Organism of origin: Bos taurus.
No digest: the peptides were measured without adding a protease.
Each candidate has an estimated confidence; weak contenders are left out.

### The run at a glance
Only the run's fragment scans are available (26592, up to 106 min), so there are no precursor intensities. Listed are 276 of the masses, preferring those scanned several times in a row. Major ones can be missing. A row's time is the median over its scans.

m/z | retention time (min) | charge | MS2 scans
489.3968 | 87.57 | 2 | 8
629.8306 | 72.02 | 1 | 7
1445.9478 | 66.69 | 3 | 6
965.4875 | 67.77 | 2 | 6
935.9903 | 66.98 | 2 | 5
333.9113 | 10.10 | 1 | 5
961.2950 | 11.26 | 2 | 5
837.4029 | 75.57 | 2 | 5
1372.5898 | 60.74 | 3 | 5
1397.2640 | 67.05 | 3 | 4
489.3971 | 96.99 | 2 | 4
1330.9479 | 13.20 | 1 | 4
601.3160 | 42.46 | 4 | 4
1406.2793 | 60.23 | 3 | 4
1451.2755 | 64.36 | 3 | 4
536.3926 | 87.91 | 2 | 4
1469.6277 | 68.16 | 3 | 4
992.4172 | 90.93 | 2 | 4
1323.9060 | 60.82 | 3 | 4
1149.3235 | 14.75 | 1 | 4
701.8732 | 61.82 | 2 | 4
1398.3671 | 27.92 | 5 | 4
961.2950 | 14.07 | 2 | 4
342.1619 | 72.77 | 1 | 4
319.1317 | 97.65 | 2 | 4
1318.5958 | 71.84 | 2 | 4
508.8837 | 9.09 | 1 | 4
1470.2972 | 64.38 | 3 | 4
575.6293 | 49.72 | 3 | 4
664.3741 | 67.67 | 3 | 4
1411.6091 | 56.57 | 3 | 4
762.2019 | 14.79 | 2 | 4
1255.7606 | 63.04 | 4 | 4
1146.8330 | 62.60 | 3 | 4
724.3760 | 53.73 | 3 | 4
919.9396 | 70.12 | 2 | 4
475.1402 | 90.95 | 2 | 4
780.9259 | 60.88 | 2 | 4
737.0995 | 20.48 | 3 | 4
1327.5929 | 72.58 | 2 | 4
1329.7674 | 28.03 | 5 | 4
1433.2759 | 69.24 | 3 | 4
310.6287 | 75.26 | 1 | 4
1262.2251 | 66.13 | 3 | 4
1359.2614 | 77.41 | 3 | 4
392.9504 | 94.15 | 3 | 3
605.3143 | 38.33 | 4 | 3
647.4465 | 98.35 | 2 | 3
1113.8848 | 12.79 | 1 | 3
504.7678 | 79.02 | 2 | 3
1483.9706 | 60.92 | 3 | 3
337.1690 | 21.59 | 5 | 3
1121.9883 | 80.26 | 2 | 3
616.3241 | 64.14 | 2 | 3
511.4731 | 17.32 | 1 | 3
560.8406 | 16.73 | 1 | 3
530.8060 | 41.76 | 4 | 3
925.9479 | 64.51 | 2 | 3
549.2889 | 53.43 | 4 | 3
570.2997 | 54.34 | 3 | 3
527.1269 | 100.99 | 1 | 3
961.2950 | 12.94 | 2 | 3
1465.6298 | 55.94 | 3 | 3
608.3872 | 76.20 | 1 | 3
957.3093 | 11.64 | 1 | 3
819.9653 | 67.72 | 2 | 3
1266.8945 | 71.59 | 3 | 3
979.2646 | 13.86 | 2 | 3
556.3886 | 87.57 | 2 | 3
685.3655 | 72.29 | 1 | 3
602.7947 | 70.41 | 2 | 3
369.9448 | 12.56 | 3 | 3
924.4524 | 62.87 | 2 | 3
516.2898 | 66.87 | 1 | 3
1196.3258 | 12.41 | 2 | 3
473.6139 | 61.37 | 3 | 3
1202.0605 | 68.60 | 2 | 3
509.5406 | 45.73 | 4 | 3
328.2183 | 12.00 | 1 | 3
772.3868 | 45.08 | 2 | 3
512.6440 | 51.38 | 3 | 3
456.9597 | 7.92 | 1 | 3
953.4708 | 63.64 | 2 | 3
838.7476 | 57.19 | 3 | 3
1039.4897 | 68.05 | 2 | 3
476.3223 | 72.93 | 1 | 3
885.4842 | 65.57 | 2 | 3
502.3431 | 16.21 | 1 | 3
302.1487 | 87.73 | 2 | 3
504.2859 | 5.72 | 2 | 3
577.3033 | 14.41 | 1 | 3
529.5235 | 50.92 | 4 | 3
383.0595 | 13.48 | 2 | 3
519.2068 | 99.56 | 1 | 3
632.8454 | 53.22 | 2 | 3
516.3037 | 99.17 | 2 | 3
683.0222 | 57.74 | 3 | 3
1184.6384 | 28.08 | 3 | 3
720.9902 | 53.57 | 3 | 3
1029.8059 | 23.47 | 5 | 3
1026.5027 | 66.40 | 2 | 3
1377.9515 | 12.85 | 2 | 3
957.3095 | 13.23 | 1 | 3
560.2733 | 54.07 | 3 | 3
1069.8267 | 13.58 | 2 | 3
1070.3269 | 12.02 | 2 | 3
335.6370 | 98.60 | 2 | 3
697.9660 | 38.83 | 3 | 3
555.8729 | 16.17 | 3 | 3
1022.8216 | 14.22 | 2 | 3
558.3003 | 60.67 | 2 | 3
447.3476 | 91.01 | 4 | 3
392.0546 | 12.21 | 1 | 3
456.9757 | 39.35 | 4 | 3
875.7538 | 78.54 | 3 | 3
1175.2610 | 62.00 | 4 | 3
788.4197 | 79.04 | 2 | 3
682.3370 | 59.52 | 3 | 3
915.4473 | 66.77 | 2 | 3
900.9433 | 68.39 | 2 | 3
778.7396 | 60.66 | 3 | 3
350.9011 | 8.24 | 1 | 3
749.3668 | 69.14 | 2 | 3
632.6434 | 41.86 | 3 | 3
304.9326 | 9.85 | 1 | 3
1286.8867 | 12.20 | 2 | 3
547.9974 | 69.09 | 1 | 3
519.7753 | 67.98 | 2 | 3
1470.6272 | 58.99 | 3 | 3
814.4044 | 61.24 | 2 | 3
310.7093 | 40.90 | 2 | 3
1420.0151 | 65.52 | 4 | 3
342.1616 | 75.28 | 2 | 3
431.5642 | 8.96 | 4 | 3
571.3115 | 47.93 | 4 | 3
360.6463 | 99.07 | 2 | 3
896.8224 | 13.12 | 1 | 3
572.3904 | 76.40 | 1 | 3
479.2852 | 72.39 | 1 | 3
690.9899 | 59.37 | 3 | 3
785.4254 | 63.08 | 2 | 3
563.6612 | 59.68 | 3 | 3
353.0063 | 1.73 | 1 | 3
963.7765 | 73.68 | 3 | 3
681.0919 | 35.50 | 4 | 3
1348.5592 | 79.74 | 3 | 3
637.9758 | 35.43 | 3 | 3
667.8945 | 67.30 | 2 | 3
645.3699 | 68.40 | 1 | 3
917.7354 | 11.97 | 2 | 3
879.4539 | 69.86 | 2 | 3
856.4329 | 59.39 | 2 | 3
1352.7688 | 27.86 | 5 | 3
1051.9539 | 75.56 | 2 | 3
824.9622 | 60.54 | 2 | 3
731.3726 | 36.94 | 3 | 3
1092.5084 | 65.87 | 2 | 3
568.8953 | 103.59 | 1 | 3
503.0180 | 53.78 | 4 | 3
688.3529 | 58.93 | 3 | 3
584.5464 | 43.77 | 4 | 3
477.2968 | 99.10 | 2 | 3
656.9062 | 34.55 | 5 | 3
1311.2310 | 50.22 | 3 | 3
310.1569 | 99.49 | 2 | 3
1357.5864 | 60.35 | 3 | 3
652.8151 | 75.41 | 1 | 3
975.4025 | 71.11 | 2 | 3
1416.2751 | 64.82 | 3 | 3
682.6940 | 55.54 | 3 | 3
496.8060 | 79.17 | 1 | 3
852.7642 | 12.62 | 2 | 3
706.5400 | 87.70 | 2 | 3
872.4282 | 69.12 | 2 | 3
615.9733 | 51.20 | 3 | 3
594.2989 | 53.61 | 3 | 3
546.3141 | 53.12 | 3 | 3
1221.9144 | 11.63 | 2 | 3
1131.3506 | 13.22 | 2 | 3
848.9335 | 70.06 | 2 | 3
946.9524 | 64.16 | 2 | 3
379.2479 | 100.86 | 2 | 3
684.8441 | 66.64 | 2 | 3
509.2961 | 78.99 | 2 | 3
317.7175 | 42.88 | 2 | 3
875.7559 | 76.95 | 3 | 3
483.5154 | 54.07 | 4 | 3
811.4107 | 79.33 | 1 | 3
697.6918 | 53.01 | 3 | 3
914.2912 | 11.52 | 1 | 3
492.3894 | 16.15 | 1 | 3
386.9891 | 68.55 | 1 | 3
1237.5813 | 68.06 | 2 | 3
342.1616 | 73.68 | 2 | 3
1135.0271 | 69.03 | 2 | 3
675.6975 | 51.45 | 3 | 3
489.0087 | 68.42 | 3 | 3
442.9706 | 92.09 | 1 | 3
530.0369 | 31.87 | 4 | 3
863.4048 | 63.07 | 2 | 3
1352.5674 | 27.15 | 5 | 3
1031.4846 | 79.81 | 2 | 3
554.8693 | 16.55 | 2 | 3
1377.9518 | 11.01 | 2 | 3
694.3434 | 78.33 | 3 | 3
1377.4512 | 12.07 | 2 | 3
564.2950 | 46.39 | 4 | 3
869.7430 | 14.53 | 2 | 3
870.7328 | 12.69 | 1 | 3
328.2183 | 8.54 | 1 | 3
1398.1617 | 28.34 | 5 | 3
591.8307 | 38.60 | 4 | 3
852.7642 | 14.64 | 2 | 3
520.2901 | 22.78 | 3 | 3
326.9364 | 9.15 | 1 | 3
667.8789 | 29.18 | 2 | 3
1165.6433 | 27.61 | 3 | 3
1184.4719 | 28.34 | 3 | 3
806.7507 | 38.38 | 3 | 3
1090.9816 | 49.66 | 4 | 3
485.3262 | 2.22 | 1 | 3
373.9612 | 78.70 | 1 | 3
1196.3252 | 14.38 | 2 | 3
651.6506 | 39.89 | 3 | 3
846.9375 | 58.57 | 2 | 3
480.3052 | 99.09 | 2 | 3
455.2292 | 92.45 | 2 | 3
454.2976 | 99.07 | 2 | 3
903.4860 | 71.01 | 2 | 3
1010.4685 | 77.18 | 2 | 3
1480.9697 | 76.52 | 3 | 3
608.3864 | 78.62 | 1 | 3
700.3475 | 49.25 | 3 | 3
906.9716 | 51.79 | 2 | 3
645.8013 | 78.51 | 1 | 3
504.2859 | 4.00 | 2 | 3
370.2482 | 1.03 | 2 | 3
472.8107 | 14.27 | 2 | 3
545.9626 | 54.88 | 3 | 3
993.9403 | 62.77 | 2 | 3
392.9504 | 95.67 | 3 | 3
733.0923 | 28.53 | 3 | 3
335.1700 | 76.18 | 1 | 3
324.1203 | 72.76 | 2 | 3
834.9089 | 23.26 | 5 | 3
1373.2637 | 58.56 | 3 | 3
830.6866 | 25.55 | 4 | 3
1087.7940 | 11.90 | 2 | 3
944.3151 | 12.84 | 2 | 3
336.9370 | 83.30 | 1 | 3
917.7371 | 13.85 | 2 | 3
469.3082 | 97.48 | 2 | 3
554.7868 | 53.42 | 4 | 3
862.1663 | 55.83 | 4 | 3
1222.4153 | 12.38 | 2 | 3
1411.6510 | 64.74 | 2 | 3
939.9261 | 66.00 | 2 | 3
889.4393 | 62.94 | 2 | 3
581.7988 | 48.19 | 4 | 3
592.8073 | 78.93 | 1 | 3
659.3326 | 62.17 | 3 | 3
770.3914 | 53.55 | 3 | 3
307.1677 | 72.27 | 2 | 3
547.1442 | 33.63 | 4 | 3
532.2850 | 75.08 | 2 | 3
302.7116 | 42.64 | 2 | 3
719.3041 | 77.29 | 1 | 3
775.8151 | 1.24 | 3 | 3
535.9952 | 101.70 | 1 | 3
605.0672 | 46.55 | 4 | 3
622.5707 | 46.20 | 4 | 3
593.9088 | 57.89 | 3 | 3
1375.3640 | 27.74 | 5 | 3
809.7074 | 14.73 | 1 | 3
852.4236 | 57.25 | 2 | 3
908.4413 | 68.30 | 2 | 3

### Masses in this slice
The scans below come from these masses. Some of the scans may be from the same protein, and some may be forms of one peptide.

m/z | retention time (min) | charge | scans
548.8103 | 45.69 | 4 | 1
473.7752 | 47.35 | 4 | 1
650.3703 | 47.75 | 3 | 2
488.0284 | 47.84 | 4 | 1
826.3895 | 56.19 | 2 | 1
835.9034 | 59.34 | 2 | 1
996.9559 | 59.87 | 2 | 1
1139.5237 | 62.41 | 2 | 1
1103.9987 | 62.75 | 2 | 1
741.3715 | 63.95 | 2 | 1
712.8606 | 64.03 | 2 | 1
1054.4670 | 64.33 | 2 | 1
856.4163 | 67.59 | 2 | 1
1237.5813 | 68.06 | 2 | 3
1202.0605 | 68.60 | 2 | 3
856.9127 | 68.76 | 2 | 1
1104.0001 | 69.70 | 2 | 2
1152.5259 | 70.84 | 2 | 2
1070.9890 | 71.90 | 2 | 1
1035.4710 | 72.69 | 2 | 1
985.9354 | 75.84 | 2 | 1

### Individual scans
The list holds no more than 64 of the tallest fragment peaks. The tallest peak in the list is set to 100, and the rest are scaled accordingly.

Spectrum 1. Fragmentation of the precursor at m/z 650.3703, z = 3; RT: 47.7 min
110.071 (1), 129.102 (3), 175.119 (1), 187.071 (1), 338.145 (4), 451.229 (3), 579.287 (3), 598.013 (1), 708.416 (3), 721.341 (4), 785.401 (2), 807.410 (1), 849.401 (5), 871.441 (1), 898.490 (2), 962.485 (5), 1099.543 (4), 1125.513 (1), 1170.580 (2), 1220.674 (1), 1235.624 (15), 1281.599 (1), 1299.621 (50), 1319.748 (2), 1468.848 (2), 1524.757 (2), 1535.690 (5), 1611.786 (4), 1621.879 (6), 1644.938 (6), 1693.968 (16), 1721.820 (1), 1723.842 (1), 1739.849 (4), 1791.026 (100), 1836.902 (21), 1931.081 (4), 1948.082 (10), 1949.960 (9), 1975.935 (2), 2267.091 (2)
Peak annotations: 175.119 is y1 | 708.416 is y6 | 1468.848 is y13 | 1693.968 is y15 | 1791.026 is y16 | 110.071 is Imm-H
Sequences that fit: {"GTPPQFSSVKVIHVISPR": 0.90}

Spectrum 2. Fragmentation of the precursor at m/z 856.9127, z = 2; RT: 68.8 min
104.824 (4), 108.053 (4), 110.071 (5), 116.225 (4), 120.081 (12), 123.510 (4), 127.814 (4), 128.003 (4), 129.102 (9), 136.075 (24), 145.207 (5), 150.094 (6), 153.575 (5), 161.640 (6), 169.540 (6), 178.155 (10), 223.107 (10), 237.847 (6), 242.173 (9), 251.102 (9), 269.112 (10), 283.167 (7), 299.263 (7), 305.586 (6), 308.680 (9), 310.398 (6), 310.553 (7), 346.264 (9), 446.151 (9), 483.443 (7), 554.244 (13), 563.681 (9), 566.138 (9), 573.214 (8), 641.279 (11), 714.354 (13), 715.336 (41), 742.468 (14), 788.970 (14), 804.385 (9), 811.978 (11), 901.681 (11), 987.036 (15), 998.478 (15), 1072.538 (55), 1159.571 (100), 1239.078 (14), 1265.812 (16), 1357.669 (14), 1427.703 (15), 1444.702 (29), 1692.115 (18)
Peak annotations: 269.112 is y2 | 554.244 is y5 | 641.279 is y6 | 998.478 is y9 | 446.151 is b4 | 715.336 is b6 | 1072.538 is b9 | 1159.571 is b10 | 1357.669 is b12 | 1444.702 is b13 | 804.385 is b14^2 | 251.102 is y2-H2O | 120.081 is Imm-F | 136.075 is Imm-Y
Sequences that fit: {"DTNDLRPLFSPTSYS": 0.99}

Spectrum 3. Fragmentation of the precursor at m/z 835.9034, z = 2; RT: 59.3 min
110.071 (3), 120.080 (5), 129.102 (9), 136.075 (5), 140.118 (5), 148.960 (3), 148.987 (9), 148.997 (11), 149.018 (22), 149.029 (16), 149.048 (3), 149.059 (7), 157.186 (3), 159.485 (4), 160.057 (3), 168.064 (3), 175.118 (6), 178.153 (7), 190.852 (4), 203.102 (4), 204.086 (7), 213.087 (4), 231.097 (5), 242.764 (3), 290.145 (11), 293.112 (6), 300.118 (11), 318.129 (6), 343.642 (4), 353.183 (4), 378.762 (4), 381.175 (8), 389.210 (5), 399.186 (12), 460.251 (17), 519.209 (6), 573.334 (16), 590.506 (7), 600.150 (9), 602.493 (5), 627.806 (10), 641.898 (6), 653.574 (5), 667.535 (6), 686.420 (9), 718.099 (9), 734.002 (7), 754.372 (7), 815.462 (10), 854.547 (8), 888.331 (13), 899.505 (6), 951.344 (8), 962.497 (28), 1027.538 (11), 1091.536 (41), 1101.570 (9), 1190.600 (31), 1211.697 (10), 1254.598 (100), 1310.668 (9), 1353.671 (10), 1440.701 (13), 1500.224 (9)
Peak annotations: 175.118 is y1 | 290.145 is y2 | 389.210 is y3 | 460.251 is y4 | 573.334 is y5 | 686.420 is y6 | 815.462 is y7 | 962.497 is y8 | 1091.536 is y9 | 1254.598 is y10 | 627.806 is y10^2 | 1353.671 is y11 | 1440.701 is y12 | 231.097 is b2 | 318.129 is b3 | 1027.538 is y9-CH4SO | 1190.600 is y10-CH4SO | 213.087 is b2-H2O | 300.118 is b3-H2O | 399.186 is b4-H2O | 203.102 is a2 | 293.112 is YE internal | 519.209 is EM[Oxidation]EI internal | 136.075 is Imm-Y
Sequences that fit: {"ETSVYEM[Oxidation]EILAVDR": 0.99}

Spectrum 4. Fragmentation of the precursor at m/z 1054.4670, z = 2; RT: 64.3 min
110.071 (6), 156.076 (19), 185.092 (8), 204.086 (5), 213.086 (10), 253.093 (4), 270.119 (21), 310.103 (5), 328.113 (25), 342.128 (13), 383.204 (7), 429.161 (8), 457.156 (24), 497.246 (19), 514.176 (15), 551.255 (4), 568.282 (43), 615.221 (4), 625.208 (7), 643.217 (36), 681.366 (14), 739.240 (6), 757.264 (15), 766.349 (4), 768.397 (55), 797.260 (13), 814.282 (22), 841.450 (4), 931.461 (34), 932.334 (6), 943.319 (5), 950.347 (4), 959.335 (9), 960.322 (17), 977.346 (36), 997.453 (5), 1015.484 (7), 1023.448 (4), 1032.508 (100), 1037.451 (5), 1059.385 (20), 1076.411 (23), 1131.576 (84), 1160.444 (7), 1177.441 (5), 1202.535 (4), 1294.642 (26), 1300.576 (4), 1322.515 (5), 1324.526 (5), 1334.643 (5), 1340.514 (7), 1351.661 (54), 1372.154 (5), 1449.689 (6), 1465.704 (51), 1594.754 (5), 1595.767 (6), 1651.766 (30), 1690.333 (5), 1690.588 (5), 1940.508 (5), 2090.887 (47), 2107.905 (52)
Peak annotations: 156.076 is y1 | 270.119 is y2 | 383.204 is y3 | 497.246 is y4 | 568.282 is y5 | 681.366 is y6 | 768.397 is y7 | 931.461 is y8 | 1032.508 is y9 | 1131.576 is y10 | 1294.642 is y11 | 1351.661 is y12 | 1465.704 is y13 | 1594.754 is y14 | 1651.766 is y15 | 213.086 is b2 | 328.113 is b3 | 457.156 is b4 | 514.176 is b5 | 643.217 is b6 | 757.264 is b7 | 814.282 is b8 | 977.346 is b9 | 1076.411 is b10 | 1340.514 is b12 | 253.093 is y2-NH3 | 551.255 is y5-NH3 | 1015.484 is y9-NH3 | 1334.643 is y12-NH3 | 310.103 is b3-H2O | 625.208 is b6-H2O | 797.260 is b8-NH3 | 959.335 is b9-H2O | 960.322 is b9-NH3 | 1059.385 is b10-NH3 | 1160.444 is b11-NH3 | 1322.515 is b12-H2O | 185.092 is a2 | 429.161 is a4 | 615.221 is a6 | 2107.905 is precursor | 342.128 is PDE internal | 110.071 is Imm-H | 1595.767 is y14 13C
Sequences that fit: {"DPDEGENGYVTYSIANLNH": 0.99}

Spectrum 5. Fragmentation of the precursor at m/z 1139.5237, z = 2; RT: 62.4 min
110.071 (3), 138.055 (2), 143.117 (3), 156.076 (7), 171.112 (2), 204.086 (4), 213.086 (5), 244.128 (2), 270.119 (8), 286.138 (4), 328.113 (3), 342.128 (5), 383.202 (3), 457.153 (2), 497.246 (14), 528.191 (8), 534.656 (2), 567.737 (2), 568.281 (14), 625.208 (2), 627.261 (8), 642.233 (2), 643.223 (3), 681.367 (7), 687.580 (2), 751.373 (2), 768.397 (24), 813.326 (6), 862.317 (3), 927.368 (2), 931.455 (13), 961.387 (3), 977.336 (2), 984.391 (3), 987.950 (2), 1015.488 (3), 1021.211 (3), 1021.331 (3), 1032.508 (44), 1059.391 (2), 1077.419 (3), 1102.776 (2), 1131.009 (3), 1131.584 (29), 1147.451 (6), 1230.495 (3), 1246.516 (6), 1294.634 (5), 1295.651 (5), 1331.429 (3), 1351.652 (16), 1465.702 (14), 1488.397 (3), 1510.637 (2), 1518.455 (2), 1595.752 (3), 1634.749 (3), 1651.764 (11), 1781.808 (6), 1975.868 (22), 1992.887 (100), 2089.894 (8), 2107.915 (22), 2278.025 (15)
Compared with scan 4, the neutral mass is about 170.11 Da heavier. Recurring here: that scan's y7, y8, y9, y10, y11, y12, y13 and y15. Moved by the same mass: that scan's b4 to 627.261 (b6 here), b6 to 813.326 (b8 here), b7 to 927.368 (b9 here), b8 to 984.391 (b10 here), b9 to 1147.451 (b11 here).
Peak annotations: 156.076 is y1 | 270.119 is y2 | 383.202 is y3 | 497.246 is y4 | 568.281 is y5 | 681.367 is y6 | 768.397 is y7 | 931.455 is y8 | 1032.508 is y9 | 1131.584 is y10 | 1294.634 is y11 | 1351.652 is y12 | 1465.702 is y13 | 1651.764 is y15 | 1992.887 is y18 | 2107.915 is y19 | 171.112 is b2 | 286.138 is b3 | 627.261 is b6 | 813.326 is b8 | 927.368 is b9 | 984.391 is b10 | 1147.451 is b11 | 1246.516 is b12 | 1510.637 is b14 | 751.373 is y7-NH3 | 1015.488 is y9-NH3 | 1634.749 is y15-NH3 | 1975.868 is y18-NH3 | 987.950 is y18-H2O^2 | 2089.894 is y19-H2O | 143.117 is a2 | 1131.009 is precursor-NH3^2 | 2278.025 is precursor | 213.086 is DP internal | 328.113 is DPD internal | 342.128 is PDE internal | 457.153 is DPDE internal | 528.191 is PDEGE internal | 642.233 is PDEGEN internal | 110.071 is Imm-H
Sequences that fit: {"AVDPDEGENGYVTYSIANLNH": 0.99}

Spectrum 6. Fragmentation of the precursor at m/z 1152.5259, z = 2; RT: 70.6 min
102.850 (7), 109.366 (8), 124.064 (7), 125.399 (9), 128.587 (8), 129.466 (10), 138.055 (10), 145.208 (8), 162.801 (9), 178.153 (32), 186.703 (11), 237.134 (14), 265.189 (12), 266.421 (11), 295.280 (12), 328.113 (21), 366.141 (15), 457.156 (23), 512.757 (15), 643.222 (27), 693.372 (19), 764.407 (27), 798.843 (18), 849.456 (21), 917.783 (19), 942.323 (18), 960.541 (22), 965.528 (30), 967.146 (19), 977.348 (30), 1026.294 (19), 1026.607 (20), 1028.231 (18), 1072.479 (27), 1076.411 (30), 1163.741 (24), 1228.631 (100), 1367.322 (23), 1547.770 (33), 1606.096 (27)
Relative to scan 4, this peptide measures about 196.12 Da heavier. Recurring here: that scan's b3, b4, b6, b9 and b10. Shifted by that mass: that scan's y4 to 693.372 (y6 here), y5 to 764.407 (y7 here), y9 to 1228.631 (y11 here), y12 to 1547.770 (y14 here).
Peak annotations: 693.372 is y6 | 764.407 is y7 | 1228.631 is y11 | 1547.770 is y14 | 328.113 is b3 | 457.156 is b4 | 643.222 is b6 | 977.348 is b9 | 1076.411 is b10
Sequences that fit: {"DPDEGENGYVTYSIANLNHVP": 0.90}

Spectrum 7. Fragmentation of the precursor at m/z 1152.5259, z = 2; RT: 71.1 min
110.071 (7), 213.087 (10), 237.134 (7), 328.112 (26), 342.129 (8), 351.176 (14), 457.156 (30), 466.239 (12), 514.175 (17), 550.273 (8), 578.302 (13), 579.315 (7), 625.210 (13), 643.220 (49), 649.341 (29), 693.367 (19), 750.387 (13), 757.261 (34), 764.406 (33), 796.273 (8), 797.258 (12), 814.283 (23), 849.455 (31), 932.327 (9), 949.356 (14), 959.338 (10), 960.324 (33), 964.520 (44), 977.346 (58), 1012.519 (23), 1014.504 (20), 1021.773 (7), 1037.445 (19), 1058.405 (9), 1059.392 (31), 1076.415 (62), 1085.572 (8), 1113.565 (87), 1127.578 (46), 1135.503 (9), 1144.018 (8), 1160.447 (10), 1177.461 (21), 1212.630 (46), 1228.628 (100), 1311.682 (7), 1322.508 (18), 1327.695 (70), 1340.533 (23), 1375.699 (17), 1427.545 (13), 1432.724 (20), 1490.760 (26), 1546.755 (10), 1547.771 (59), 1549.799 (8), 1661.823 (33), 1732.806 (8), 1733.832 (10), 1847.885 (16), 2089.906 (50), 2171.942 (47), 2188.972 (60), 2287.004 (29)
Same precursor as scan 6. Shared peaks include that scan's b4, b6, b9, b10, y6, y7, y11 and y14.
Peak annotations: 466.239 is y4 | 693.367 is y6 | 764.406 is y7 | 964.520 is y9 | 1127.578 is y10 | 1228.628 is y11 | 1327.695 is y12 | 1490.760 is y13 | 1547.771 is y14 | 1661.823 is y15 | 1847.885 is y17 | 213.087 is b2 | 328.112 is b3 | 457.156 is b4 | 514.175 is b5 | 643.220 is b6 | 757.261 is b7 | 814.283 is b8 | 977.346 is b9 | 1076.415 is b10 | 1177.461 is b11 | 1340.533 is b12 | 1427.545 is b13 | 2089.906 is b19 | 2188.972 is b20 | 625.210 is b6-H2O | 796.273 is b8-H2O | 797.258 is b8-NH3 | 959.338 is b9-H2O | 960.324 is b9-NH3 | 1058.405 is b10-H2O | 1059.392 is b10-NH3 | 1322.508 is b12-H2O | 2171.942 is b20-NH3 | 949.356 is a9 | 1144.018 is precursor-NH3^2 | 237.134 is HV internal | 342.129 is PDE internal | 351.176 is NHV internal | 110.071 is Imm-H
Sequences that fit: {"DPDEGENGYVTYSIANLNHVP": 0.98}

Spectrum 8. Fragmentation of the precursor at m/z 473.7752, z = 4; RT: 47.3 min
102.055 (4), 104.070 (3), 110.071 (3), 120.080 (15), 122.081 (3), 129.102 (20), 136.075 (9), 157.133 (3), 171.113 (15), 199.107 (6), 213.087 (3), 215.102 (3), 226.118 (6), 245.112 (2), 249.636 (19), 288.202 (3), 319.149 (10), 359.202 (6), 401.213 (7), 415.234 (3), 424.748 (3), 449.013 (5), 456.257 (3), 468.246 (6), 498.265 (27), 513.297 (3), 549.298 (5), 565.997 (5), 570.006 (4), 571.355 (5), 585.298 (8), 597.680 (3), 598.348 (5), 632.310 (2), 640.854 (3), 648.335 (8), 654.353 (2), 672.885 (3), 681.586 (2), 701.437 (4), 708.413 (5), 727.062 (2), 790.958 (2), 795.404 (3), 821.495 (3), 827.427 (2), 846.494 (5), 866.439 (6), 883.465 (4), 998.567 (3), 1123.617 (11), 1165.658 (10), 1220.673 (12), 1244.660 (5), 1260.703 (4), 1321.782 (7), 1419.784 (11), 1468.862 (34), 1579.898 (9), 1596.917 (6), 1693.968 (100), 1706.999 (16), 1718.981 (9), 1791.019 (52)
Relative to scan 1, this peptide measures about 57.02 Da lighter. Recurring here: scan 1's y6, y13, y15 and y16.
Peak annotations: 359.202 is y3 | 571.355 is y5 | 708.413 is y6 | 821.495 is y7 | 1321.782 is y12 | 1468.862 is y13 | 1596.917 is y14 | 1693.968 is y15 | 1791.019 is y16 | 597.680 is y16^3 | 199.107 is b2 | 1579.898 is y14-NH3 | 171.113 is a2 | 226.118 is PQ internal | 110.071 is Imm-H | 120.080 is Imm-F
Sequences that fit: {"TPPQFSSVKVIHVISPR": 0.99}

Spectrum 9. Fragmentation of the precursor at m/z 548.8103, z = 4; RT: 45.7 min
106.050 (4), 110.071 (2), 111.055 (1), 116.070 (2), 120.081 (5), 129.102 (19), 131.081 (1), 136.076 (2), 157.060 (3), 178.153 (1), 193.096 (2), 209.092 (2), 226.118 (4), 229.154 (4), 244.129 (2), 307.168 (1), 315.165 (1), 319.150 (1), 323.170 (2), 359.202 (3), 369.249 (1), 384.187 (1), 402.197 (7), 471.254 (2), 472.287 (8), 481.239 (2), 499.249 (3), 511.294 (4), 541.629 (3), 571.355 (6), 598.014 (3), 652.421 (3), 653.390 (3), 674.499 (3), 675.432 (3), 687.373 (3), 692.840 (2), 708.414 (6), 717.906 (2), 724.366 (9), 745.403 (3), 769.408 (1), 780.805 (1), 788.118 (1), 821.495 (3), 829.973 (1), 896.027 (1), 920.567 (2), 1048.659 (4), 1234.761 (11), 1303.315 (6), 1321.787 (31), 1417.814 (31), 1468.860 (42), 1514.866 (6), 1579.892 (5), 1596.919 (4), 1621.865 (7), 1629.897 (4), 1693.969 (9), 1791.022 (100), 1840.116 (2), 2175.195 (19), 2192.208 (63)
Compared with scan 1, this peptide measures about 243.12 Da heavier. Shared peaks include that scan's y6, y13, y15 and y16.
Peak annotations: 359.202 is y3 | 472.287 is y4 | 571.355 is y5 | 708.414 is y6 | 821.495 is y7 | 920.567 is y8 | 1048.659 is y9 | 1234.761 is y11 | 1321.787 is y12 | 1468.860 is y13 | 1596.919 is y14 | 1693.969 is y15 | 1791.022 is y16 | 244.129 is b2 | 402.197 is b4 | 499.249 is b5 | 724.366 is b7 | 1621.865 is b15 | 1579.892 is y14-NH3 | 226.118 is b2-H2O | 384.187 is b4-H2O | 481.239 is b5-H2O | 471.254 is a5 | 2192.208 is precursor | 323.170 is PPQ internal | 110.071 is Imm-H | 120.081 is Imm-F
Sequences that fit: {"DKGTPPQFSSVKVIHVISPR": 0.98}

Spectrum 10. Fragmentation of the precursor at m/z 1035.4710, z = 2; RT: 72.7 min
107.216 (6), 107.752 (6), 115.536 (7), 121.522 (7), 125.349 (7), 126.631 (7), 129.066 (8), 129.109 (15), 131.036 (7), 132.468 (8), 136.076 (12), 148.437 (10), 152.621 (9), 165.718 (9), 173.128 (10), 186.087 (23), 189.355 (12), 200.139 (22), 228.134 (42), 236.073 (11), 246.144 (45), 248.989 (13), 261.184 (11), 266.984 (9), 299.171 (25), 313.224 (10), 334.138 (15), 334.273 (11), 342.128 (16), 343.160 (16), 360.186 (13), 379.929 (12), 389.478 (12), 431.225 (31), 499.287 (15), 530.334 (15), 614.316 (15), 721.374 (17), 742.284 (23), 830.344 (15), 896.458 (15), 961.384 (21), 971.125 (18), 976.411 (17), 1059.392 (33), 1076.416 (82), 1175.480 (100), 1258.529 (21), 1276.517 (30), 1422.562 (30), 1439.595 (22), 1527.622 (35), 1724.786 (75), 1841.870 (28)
Peak annotations: 246.144 is y2 | 360.186 is y3 | 431.225 is y4 | 742.284 is b7 | 1076.416 is b10 | 1175.480 is b11 | 1276.517 is b12 | 1439.595 is b13 | 228.134 is y2-H2O | 343.160 is y3-NH3 | 614.316 is y6-NH3 | 1059.392 is b10-NH3 | 1258.529 is b12-H2O | 1422.562 is b13-NH3 | 186.087 is AN internal | 299.171 is IAN internal | 342.128 is PDE internal | 136.076 is Imm-Y
Sequences that fit: {"VDPDEGENGYVTYSIANLN": 0.90}

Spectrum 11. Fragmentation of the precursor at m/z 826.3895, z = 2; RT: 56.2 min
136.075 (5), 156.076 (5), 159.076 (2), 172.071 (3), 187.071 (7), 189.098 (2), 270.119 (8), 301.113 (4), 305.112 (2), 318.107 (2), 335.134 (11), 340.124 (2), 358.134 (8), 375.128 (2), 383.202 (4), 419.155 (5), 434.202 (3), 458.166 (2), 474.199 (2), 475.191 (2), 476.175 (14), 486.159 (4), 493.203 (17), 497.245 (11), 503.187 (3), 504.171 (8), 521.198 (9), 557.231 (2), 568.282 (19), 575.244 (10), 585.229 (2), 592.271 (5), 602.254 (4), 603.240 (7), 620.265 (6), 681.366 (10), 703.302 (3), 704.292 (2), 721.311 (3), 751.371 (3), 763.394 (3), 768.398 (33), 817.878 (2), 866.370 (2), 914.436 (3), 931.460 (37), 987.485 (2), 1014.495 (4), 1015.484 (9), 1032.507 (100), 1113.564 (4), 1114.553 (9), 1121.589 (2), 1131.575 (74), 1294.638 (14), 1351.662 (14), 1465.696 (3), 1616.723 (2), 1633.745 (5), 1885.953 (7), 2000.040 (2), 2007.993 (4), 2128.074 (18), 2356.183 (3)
Against scan 4, this peptide measures about 456.15 Da lighter. Recurring here: that scan's y6, y7, y8, y9, y10, y11, y12 and y13. Shifted by that mass: that scan's b7 to 301.113 (b3 here), b8 to 358.134 (b4 here), b9 to 521.198 (b5 here), b10 to 620.265 (b6 here).
Peak annotations: 156.076 is y1 | 270.119 is y2 | 383.202 is y3 | 497.245 is y4 | 568.282 is y5 | 681.366 is y6 | 768.398 is y7 | 931.460 is y8 | 1032.507 is y9 | 1131.575 is y10 | 1294.638 is y11 | 1351.662 is y12 | 1465.696 is y13 | 187.071 is b2 | 301.113 is b3 | 358.134 is b4 | 521.198 is b5 | 620.265 is b6 | 721.311 is b7 | 751.371 is y7-NH3 | 914.436 is y8-NH3 | 1014.495 is y9-H2O | 1015.484 is y9-NH3 | 1113.564 is y10-H2O | 1114.553 is y10-NH3 | 340.124 is b4-H2O | 503.187 is b5-H2O | 504.171 is b5-NH3 | 602.254 is b6-H2O | 603.240 is b6-NH3 | 703.302 is b7-H2O | 704.292 is b7-NH3 | 866.370 is b8-H2O | 159.076 is a2 | 493.203 is a5 | 592.271 is a6 | 817.878 is precursor-NH3^2 | 172.071 is NG internal | 335.134 is NGY internal | 434.202 is NGYV internal | 136.075 is Imm-Y
Sequences that fit: {"GENGYVTYSIANLNH": 0.99}

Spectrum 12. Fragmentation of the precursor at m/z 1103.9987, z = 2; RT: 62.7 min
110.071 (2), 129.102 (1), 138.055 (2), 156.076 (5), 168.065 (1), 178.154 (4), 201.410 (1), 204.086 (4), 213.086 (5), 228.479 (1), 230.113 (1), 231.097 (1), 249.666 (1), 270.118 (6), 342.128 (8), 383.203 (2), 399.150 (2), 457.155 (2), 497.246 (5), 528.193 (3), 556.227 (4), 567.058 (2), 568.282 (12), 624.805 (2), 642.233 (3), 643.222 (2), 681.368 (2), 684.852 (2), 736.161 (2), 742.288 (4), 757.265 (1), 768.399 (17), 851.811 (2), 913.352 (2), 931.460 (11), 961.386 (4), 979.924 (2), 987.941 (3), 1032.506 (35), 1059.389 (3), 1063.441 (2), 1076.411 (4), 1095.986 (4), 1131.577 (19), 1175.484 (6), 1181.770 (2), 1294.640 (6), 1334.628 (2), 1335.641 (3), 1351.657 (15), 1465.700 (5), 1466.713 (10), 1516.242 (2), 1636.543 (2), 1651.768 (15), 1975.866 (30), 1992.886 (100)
Against scan 5, the neutral mass is about 71.05 Da lighter. Shared peaks include scan 5's y8, y9, y10, y11, y12, y13, y15 and y18. Shifted by that mass: scan 5's b8 to 742.288 (b7 here), b10 to 913.352 (b9 here), b11 to 1076.411 (b10 here), b12 to 1175.484 (b11 here).
Peak annotations: 156.076 is y1 | 270.118 is y2 | 383.203 is y3 | 497.246 is y4 | 568.282 is y5 | 681.368 is y6 | 768.399 is y7 | 931.460 is y8 | 1032.506 is y9 | 1131.577 is y10 | 1294.640 is y11 | 1351.657 is y12 | 1465.700 is y13 | 1651.768 is y15 | 1992.886 is y18 | 556.227 is b5 | 742.288 is b7 | 913.352 is b9 | 1076.411 is b10 | 1175.484 is b11 | 1334.628 is y12-NH3 | 1975.866 is y18-NH3 | 987.941 is y18-H2O^2 | 1059.389 is b10-NH3 | 213.086 is DP internal | 342.128 is PDE internal | 399.150 is PDEG internal | 457.155 is DPDE internal | 528.193 is PDEGE internal | 642.233 is PDEGEN internal | 110.071 is Imm-H | 1335.641 is y12-NH3 13C
Sequences that fit: {"VDPDEGENGYVTYSIANLNH": 0.99}

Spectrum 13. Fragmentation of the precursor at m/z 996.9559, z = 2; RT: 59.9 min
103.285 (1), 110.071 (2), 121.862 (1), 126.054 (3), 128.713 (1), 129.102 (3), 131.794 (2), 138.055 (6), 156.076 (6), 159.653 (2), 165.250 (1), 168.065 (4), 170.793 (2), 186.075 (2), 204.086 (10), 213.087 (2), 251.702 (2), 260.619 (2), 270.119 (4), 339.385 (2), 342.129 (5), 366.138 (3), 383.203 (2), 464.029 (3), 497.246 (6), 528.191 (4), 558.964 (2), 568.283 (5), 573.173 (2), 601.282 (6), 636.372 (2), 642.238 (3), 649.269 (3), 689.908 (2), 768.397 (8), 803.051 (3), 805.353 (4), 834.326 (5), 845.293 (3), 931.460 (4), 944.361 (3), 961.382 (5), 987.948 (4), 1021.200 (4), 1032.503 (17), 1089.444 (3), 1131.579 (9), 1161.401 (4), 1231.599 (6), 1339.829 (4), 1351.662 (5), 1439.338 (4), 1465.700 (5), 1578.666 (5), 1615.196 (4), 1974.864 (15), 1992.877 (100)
Against scan 4, this peptide measures about 115.02 Da lighter. Recurring here: that scan's y4, y5, y7, y8, y9, y10, y12 and y13. Moved by the same mass: scan 4's b3 to 213.087 (b2 here), b4 to 342.129 (b3 here), b6 to 528.191 (b5 here), b7 to 642.238 (b6 here), b10 to 961.382 (b9 here).
Peak annotations: 156.076 is y1 | 270.119 is y2 | 383.203 is y3 | 497.246 is y4 | 568.283 is y5 | 768.397 is y7 | 931.460 is y8 | 1032.503 is y9 | 1131.579 is y10 | 1351.662 is y12 | 1465.700 is y13 | 213.087 is b2 | 342.129 is b3 | 528.191 is b5 | 642.238 is b6 | 961.382 is b9 | 845.293 is b8-NH3 | 944.361 is b9-NH3 | 987.948 is precursor-H2O^2 | 1992.877 is precursor | 110.071 is Imm-H
Sequences that fit: {"PDEGENGYVTYSIANLNH": 0.99}

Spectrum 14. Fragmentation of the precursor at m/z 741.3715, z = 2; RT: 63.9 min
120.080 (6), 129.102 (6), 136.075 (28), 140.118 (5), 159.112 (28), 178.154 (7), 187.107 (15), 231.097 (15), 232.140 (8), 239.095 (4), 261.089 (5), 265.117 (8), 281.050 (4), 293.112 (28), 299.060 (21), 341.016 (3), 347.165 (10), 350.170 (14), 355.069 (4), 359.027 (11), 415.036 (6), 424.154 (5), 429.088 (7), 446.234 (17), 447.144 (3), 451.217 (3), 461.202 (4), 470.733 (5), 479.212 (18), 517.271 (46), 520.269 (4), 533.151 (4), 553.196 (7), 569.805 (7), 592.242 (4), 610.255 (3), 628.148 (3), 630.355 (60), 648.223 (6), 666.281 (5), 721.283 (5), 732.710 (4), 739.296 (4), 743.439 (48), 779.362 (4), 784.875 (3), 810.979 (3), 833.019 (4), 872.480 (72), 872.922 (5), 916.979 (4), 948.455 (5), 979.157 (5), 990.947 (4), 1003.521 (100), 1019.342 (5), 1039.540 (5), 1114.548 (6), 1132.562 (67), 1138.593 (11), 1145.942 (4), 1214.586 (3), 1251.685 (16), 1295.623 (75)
Peak annotations: 232.140 is y2 | 347.165 is y3 | 446.234 is y4 | 517.271 is y5 | 630.355 is y6 | 743.439 is y7 | 872.480 is y8 | 1003.521 is y9 | 1132.562 is y10 | 1295.623 is y11 | 187.107 is b2 | 350.170 is b3 | 479.212 is b4 | 610.255 is b5 | 739.296 is b6 | 1114.548 is y10-H2O | 461.202 is b4-H2O | 592.242 is b5-H2O | 721.283 is b6-H2O | 159.112 is a2 | 451.217 is a4 | 261.089 is EM internal | 265.117 is YE-CO internal | 293.112 is YE internal | 424.154 is YEM internal | 553.196 is YEME internal | 136.075 is Imm-Y
Sequences that fit: {"SVYEMEILAVDRG": 0.99}

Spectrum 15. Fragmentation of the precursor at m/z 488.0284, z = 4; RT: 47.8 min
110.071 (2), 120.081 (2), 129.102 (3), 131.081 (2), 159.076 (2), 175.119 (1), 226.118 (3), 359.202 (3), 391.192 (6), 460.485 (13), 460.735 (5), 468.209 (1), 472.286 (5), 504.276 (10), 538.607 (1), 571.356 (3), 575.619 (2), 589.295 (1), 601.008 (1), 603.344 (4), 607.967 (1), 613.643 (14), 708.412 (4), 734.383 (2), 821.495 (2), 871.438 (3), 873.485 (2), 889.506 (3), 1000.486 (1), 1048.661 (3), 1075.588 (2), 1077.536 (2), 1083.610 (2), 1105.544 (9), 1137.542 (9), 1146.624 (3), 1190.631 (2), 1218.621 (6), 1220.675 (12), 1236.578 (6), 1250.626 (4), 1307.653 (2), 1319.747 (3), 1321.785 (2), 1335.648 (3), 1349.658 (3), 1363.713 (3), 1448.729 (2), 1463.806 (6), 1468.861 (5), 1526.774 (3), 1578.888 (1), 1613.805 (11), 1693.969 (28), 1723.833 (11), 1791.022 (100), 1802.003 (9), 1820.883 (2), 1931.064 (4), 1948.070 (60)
The same neutral mass as scan 1, in a different charge state and at about the same time. Shared peaks include that scan's y1, y6, y13, y15 and y16.
Peak annotations: 175.119 is y1 | 359.202 is y3 | 472.286 is y4 | 571.356 is y5 | 708.412 is y6 | 821.495 is y7 | 1048.661 is y9 | 1321.785 is y12 | 1468.861 is y13 | 1693.969 is y15 | 1791.022 is y16 | 159.076 is b2 | 131.081 is a2 | 110.071 is Imm-H | 120.081 is Imm-F
Sequences that fit: {"GTPPQFSSVKVIHVISPR": 0.99}
Likely interfering peptide: LPQSYLIHEHMVITDR, 4+, precursor 488.76. Ions: 391.192 is y3 | 504.276 is y4 | 589.295 is b5 | 603.344 is y5 | 734.383 is y6 | 871.438 is y7 | 1000.486 is y8 | 1137.542 is y9 | 1218.621 is b10 | 1250.626 is y10 | 1349.658 is b11 | 1363.713 is y11 | 1448.729 is b12 | 1526.774 is y12 | 1613.805 is y13

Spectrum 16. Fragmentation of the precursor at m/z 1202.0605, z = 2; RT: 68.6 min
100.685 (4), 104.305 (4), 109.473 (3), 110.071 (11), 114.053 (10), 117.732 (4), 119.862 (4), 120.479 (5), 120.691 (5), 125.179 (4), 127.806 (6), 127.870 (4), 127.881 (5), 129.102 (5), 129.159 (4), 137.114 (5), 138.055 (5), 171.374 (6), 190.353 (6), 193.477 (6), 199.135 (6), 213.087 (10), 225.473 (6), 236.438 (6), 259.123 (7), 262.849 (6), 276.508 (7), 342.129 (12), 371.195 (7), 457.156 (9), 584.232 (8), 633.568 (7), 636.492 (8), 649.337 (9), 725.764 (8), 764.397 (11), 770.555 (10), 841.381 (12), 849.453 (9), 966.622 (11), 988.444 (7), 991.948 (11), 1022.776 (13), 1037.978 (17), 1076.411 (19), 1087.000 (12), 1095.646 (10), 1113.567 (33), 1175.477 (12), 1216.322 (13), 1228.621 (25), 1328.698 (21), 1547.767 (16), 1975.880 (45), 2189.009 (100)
Against scan 6, this peptide measures about 99.07 Da heavier. Shared peaks include that scan's y7, y11 and y14. Shifted by that mass: scan 6's b9 to 1076.411 (b10 here), b10 to 1175.477 (b11 here).
Peak annotations: 764.397 is y7 | 1228.621 is y11 | 1547.767 is y14 | 2189.009 is y20 | 1076.411 is b10 | 1175.477 is b11 | 1037.978 is y19-NH3^2 | 342.129 is PDE internal | 457.156 is DPDE internal | 110.071 is Imm-H
Sequences that fit: {"VDPDEGENGYVTYSIANLNHVP": 0.60}

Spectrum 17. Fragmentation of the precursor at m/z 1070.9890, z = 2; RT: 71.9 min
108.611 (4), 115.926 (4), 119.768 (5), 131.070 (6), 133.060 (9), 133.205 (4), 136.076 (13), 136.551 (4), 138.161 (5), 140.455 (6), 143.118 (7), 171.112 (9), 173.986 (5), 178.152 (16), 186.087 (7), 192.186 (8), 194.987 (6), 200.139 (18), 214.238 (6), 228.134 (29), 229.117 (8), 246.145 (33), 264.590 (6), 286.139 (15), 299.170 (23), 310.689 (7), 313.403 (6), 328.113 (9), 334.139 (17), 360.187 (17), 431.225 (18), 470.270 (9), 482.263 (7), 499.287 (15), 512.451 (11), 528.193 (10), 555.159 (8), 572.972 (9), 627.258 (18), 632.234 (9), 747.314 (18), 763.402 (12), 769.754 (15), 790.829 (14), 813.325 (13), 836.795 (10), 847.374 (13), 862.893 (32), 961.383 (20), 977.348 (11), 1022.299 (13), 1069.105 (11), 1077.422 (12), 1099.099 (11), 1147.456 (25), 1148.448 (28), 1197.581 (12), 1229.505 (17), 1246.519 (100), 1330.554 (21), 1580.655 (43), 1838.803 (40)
Relative to scan 10, the neutral mass is about 71.04 Da heavier. Shared peaks include scan 10's y2, y3 and y4. Shifted by that mass: that scan's b7 to 813.325 (b8 here), b10 to 1147.456 (b11 here), b11 to 1246.519 (b12 here).
Peak annotations: 133.060 is y1 | 246.145 is y2 | 360.187 is y3 | 431.225 is y4 | 171.112 is b2 | 286.139 is b3 | 627.258 is b6 | 813.325 is b8 | 1147.456 is b11 | 1246.519 is b12 | 228.134 is y2-H2O | 229.117 is y2-NH3 | 1197.581 is y11-NH3 | 1838.803 is y17-NH3 | 1229.505 is b12-NH3 | 1330.554 is b13-NH3 | 143.118 is a2 | 186.087 is AN internal | 299.170 is IAN internal | 328.113 is DPD internal | 528.193 is PDEGE internal | 136.076 is Imm-Y
Sequences that fit: {"AVDPDEGENGYVTYSIANLN": 0.99}

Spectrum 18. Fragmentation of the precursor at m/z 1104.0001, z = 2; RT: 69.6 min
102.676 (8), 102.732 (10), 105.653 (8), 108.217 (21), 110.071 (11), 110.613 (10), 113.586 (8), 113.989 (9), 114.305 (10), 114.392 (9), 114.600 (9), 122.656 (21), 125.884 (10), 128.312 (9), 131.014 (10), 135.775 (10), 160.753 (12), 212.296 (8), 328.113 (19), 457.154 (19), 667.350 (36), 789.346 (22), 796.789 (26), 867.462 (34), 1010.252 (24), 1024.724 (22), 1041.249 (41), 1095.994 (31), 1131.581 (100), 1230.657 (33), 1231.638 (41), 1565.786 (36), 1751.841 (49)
Against scan 6, this peptide measures about 97.05 Da lighter. Recurring here: that scan's b3 and b4. Shifted by that mass: that scan's y7 to 667.350 (y6 here), y11 to 1131.581 (y10 here).
Peak annotations: 667.350 is y6 | 867.462 is y8 | 1131.581 is y10 | 1230.657 is y11 | 328.113 is b3 | 457.154 is b4 | 110.071 is Imm-H
Sequences that fit: {"DPDEGENGYVTYSIANLNHV": 0.90}

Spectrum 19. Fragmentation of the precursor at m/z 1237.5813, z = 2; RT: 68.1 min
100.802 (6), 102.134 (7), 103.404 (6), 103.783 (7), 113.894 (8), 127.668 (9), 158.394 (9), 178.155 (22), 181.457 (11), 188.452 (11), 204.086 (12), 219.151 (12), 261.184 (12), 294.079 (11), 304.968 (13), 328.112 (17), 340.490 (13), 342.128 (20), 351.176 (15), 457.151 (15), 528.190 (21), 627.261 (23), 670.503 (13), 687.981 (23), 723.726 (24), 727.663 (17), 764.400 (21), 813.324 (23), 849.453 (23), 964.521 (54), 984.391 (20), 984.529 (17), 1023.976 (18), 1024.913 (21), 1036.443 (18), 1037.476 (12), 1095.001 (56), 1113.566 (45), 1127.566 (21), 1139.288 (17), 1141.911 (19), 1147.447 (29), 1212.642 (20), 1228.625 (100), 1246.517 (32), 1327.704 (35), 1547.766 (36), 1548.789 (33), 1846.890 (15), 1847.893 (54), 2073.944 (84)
Compared with scan 6, the neutral mass is about 170.11 Da heavier. Shared peaks include scan 6's y7, y11 and y14. Moved by the same mass: that scan's b4 to 627.261 (b6 here), b6 to 813.324 (b8 here), b9 to 1147.447 (b11 here), b10 to 1246.517 (b12 here).
Peak annotations: 764.400 is y7 | 964.521 is y9 | 1127.566 is y10 | 1228.625 is y11 | 1327.704 is y12 | 1547.766 is y14 | 1847.893 is y17 | 1095.001 is y20^2 | 627.261 is b6 | 813.324 is b8 | 984.391 is b10 | 1147.447 is b11 | 1246.517 is b12 | 2073.944 is y19-H2O | 1037.476 is y19-H2O^2 | 328.112 is DPD internal | 342.128 is PDE internal | 351.176 is NHV internal | 457.151 is DPDE internal | 528.190 is PDEGE internal
Sequences that fit: {"AVDPDEGENGYVTYSIANLNHVP": 0.90}

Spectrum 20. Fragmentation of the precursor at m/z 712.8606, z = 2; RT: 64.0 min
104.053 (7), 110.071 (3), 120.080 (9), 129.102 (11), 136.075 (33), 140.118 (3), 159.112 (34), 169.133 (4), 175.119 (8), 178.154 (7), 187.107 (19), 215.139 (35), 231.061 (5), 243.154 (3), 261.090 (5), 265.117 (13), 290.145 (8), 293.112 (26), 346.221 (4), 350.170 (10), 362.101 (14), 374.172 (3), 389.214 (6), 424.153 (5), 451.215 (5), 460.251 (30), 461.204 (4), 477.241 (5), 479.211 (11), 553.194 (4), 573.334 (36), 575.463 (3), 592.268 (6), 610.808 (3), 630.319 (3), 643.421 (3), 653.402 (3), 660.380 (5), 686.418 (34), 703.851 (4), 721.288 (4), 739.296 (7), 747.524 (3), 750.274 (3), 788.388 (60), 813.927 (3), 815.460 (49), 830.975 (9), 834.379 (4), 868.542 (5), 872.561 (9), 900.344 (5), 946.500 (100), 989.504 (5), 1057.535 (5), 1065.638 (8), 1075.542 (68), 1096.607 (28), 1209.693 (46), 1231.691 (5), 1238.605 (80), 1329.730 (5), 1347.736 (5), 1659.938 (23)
Relative to scan 14, the neutral mass is about 57.02 Da lighter. Shared peaks include that scan's b2, b3, b4 and b6. Moved by the same mass: scan 14's y2 to 175.119 (y1 here), y3 to 290.145 (y2 here), y4 to 389.214 (y3 here), y5 to 460.251 (y4 here), y6 to 573.334 (y5 here).
Peak annotations: 175.119 is y1 | 290.145 is y2 | 389.214 is y3 | 460.251 is y4 | 573.334 is y5 | 686.418 is y6 | 815.460 is y7 | 946.500 is y8 | 1075.542 is y9 | 1238.605 is y10 | 187.107 is b2 | 350.170 is b3 | 479.211 is b4 | 739.296 is b6 | 1057.535 is y9-H2O | 461.204 is b4-H2O | 721.288 is b6-H2O | 159.112 is a2 | 451.215 is a4 | 703.851 is precursor-H2O^2 | 261.090 is EM internal | 265.117 is YE-CO internal | 293.112 is YE internal | 374.172 is MEI internal | 424.153 is YEM internal | 553.194 is YEME internal | 104.053 is Imm-M | 136.075 is Imm-Y
Sequences that fit: {"SVYEMEILAVDR": 0.99}
Likely interfering peptide: DDMISTLKKISIPVDTSNR, 3+, precursor 711.71. Ions: 231.061 is b2 | 362.101 is b3 | 477.241 is y4 | 592.268 is y5 | 788.388 is y7

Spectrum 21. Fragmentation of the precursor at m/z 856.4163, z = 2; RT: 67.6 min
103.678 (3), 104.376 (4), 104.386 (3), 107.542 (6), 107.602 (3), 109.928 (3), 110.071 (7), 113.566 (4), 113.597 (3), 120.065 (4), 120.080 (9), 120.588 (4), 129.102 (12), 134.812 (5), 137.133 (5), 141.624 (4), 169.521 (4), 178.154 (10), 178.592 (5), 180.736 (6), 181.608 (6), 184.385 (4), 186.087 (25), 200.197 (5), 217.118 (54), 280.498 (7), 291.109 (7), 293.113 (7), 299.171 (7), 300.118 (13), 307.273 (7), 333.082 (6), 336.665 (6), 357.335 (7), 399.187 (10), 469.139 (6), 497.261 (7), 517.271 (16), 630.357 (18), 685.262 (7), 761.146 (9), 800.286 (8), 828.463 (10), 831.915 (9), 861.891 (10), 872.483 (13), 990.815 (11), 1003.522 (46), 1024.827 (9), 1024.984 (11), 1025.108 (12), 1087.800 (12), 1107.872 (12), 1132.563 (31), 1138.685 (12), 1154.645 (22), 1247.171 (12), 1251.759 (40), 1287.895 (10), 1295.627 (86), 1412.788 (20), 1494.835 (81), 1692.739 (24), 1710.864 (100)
Relative to scan 14, this peptide measures about 230.09 Da heavier. The peaks in common include that scan's y5, y6, y8, y9, y10 and y11.
Peak annotations: 517.271 is y5 | 630.357 is y6 | 872.483 is y8 | 1003.522 is y9 | 1132.563 is y10 | 1295.627 is y11 | 300.118 is b3-H2O | 399.187 is b4-H2O
Sequences that fit: {"ETSVYEMEILAVDRG": 0.90}

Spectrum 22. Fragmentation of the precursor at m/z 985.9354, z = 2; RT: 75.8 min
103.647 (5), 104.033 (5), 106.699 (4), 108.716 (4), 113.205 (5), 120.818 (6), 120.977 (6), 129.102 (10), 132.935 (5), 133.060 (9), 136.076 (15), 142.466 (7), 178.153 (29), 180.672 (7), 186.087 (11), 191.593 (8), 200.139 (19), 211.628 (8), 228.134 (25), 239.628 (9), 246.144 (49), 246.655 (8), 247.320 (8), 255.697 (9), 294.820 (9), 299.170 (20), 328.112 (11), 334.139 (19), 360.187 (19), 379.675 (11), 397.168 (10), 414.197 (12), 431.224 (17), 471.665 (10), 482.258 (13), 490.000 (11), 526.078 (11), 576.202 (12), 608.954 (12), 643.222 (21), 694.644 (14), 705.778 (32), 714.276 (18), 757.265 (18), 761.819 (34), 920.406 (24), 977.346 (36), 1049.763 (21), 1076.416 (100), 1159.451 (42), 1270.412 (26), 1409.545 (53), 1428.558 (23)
Compared with scan 10, the neutral mass is about 99.07 Da lighter. Shared peaks include scan 10's y2, y3 and y4. Moved by the same mass: that scan's b7 to 643.222 (b6 here), b10 to 977.346 (b9 here), b11 to 1076.416 (b10 here).
Peak annotations: 133.060 is y1 | 246.144 is y2 | 360.187 is y3 | 431.224 is y4 | 328.112 is b3 | 643.222 is b6 | 757.265 is b7 | 977.346 is b9 | 1076.416 is b10 | 228.134 is y2-H2O | 414.197 is y4-NH3 | 1159.451 is b11-H2O | 1409.545 is b13-H2O | 186.087 is AN internal | 299.170 is IAN internal | 136.076 is Imm-Y
Sequences that fit: {"DPDEGENGYVTYSIANLN": 0.99}

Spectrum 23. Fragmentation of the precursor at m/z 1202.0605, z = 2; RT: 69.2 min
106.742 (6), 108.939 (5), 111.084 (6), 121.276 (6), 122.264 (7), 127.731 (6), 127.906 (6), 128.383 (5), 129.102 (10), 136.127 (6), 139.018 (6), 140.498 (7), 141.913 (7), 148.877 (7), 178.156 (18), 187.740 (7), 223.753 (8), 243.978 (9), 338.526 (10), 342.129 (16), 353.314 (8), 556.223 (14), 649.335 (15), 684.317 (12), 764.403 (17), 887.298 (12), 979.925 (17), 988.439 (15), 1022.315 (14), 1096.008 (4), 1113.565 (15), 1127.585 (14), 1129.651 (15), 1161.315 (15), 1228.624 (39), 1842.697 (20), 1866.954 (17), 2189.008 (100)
Compared with scan 19, the neutral mass is about 71.04 Da lighter. Recurring here: that scan's y7, y10 and y11. Shifted by that mass: that scan's b6 to 556.223 (b5 here).
Peak annotations: 764.403 is y7 | 1127.585 is y10 | 1228.624 is y11 | 556.223 is b5 | 2189.008 is b20 | 342.129 is PDE internal
Sequences that fit: {"VDPDEGENGYVTYSIANLNHVP": 0.60}

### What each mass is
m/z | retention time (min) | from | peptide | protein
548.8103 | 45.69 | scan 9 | DKGTPPQFSSVKVIHVISPR | FAT1
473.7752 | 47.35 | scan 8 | TPPQFSSVKVIHVISPR | FAT1
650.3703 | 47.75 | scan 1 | GTPPQFSSVKVIHVISPR | FAT1
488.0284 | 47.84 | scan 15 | GTPPQFSSVKVIHVISPR | FAT1
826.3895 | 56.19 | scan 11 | GENGYVTYSIANLNH | FAT1
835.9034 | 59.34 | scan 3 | ETSVYEM[Oxidation]EILAVDR | FAT1
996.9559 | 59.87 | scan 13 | PDEGENGYVTYSIANLNH | FAT1
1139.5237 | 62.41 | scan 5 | AVDPDEGENGYVTYSIANLNH | FAT1
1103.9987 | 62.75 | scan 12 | VDPDEGENGYVTYSIANLNH | FAT1
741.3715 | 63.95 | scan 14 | SVYEMEILAVDRG | FAT1
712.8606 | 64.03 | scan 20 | SVYEMEILAVDR | FAT1
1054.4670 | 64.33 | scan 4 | DPDEGENGYVTYSIANLNH | FAT1
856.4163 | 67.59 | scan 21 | ETSVYEMEILAVDRG | FAT1
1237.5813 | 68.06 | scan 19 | AVDPDEGENGYVTYSIANLNHVP | FAT1
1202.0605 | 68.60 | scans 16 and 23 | VDPDEGENGYVTYSIANLNHVP (uncertain) | FAT1, if the peptide is right
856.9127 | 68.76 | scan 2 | DTNDLRPLFSPTSYS | FAT1
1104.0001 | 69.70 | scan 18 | DPDEGENGYVTYSIANLNHV | FAT1
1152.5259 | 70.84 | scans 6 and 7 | DPDEGENGYVTYSIANLNHVP | FAT1
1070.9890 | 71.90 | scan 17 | AVDPDEGENGYVTYSIANLN | FAT1
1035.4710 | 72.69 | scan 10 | VDPDEGENGYVTYSIANLN | FAT1
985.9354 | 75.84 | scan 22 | DPDEGENGYVTYSIANLN | FAT1

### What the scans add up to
- Scans 1, 2, 3, 4, 5, 6, 7, 8, 9, 10, 11, 12, 13, 14, 15, 17, 18, 19, 20, 21 and 22: 19 peptides of FAT atypical cadherin 1 (FAT1, A0A3Q1M5W5). These scans cover residues 141-155, 214-228, 340-359 and 487-509 of its 4600 residues. Scans 16 and 23 may belong here too.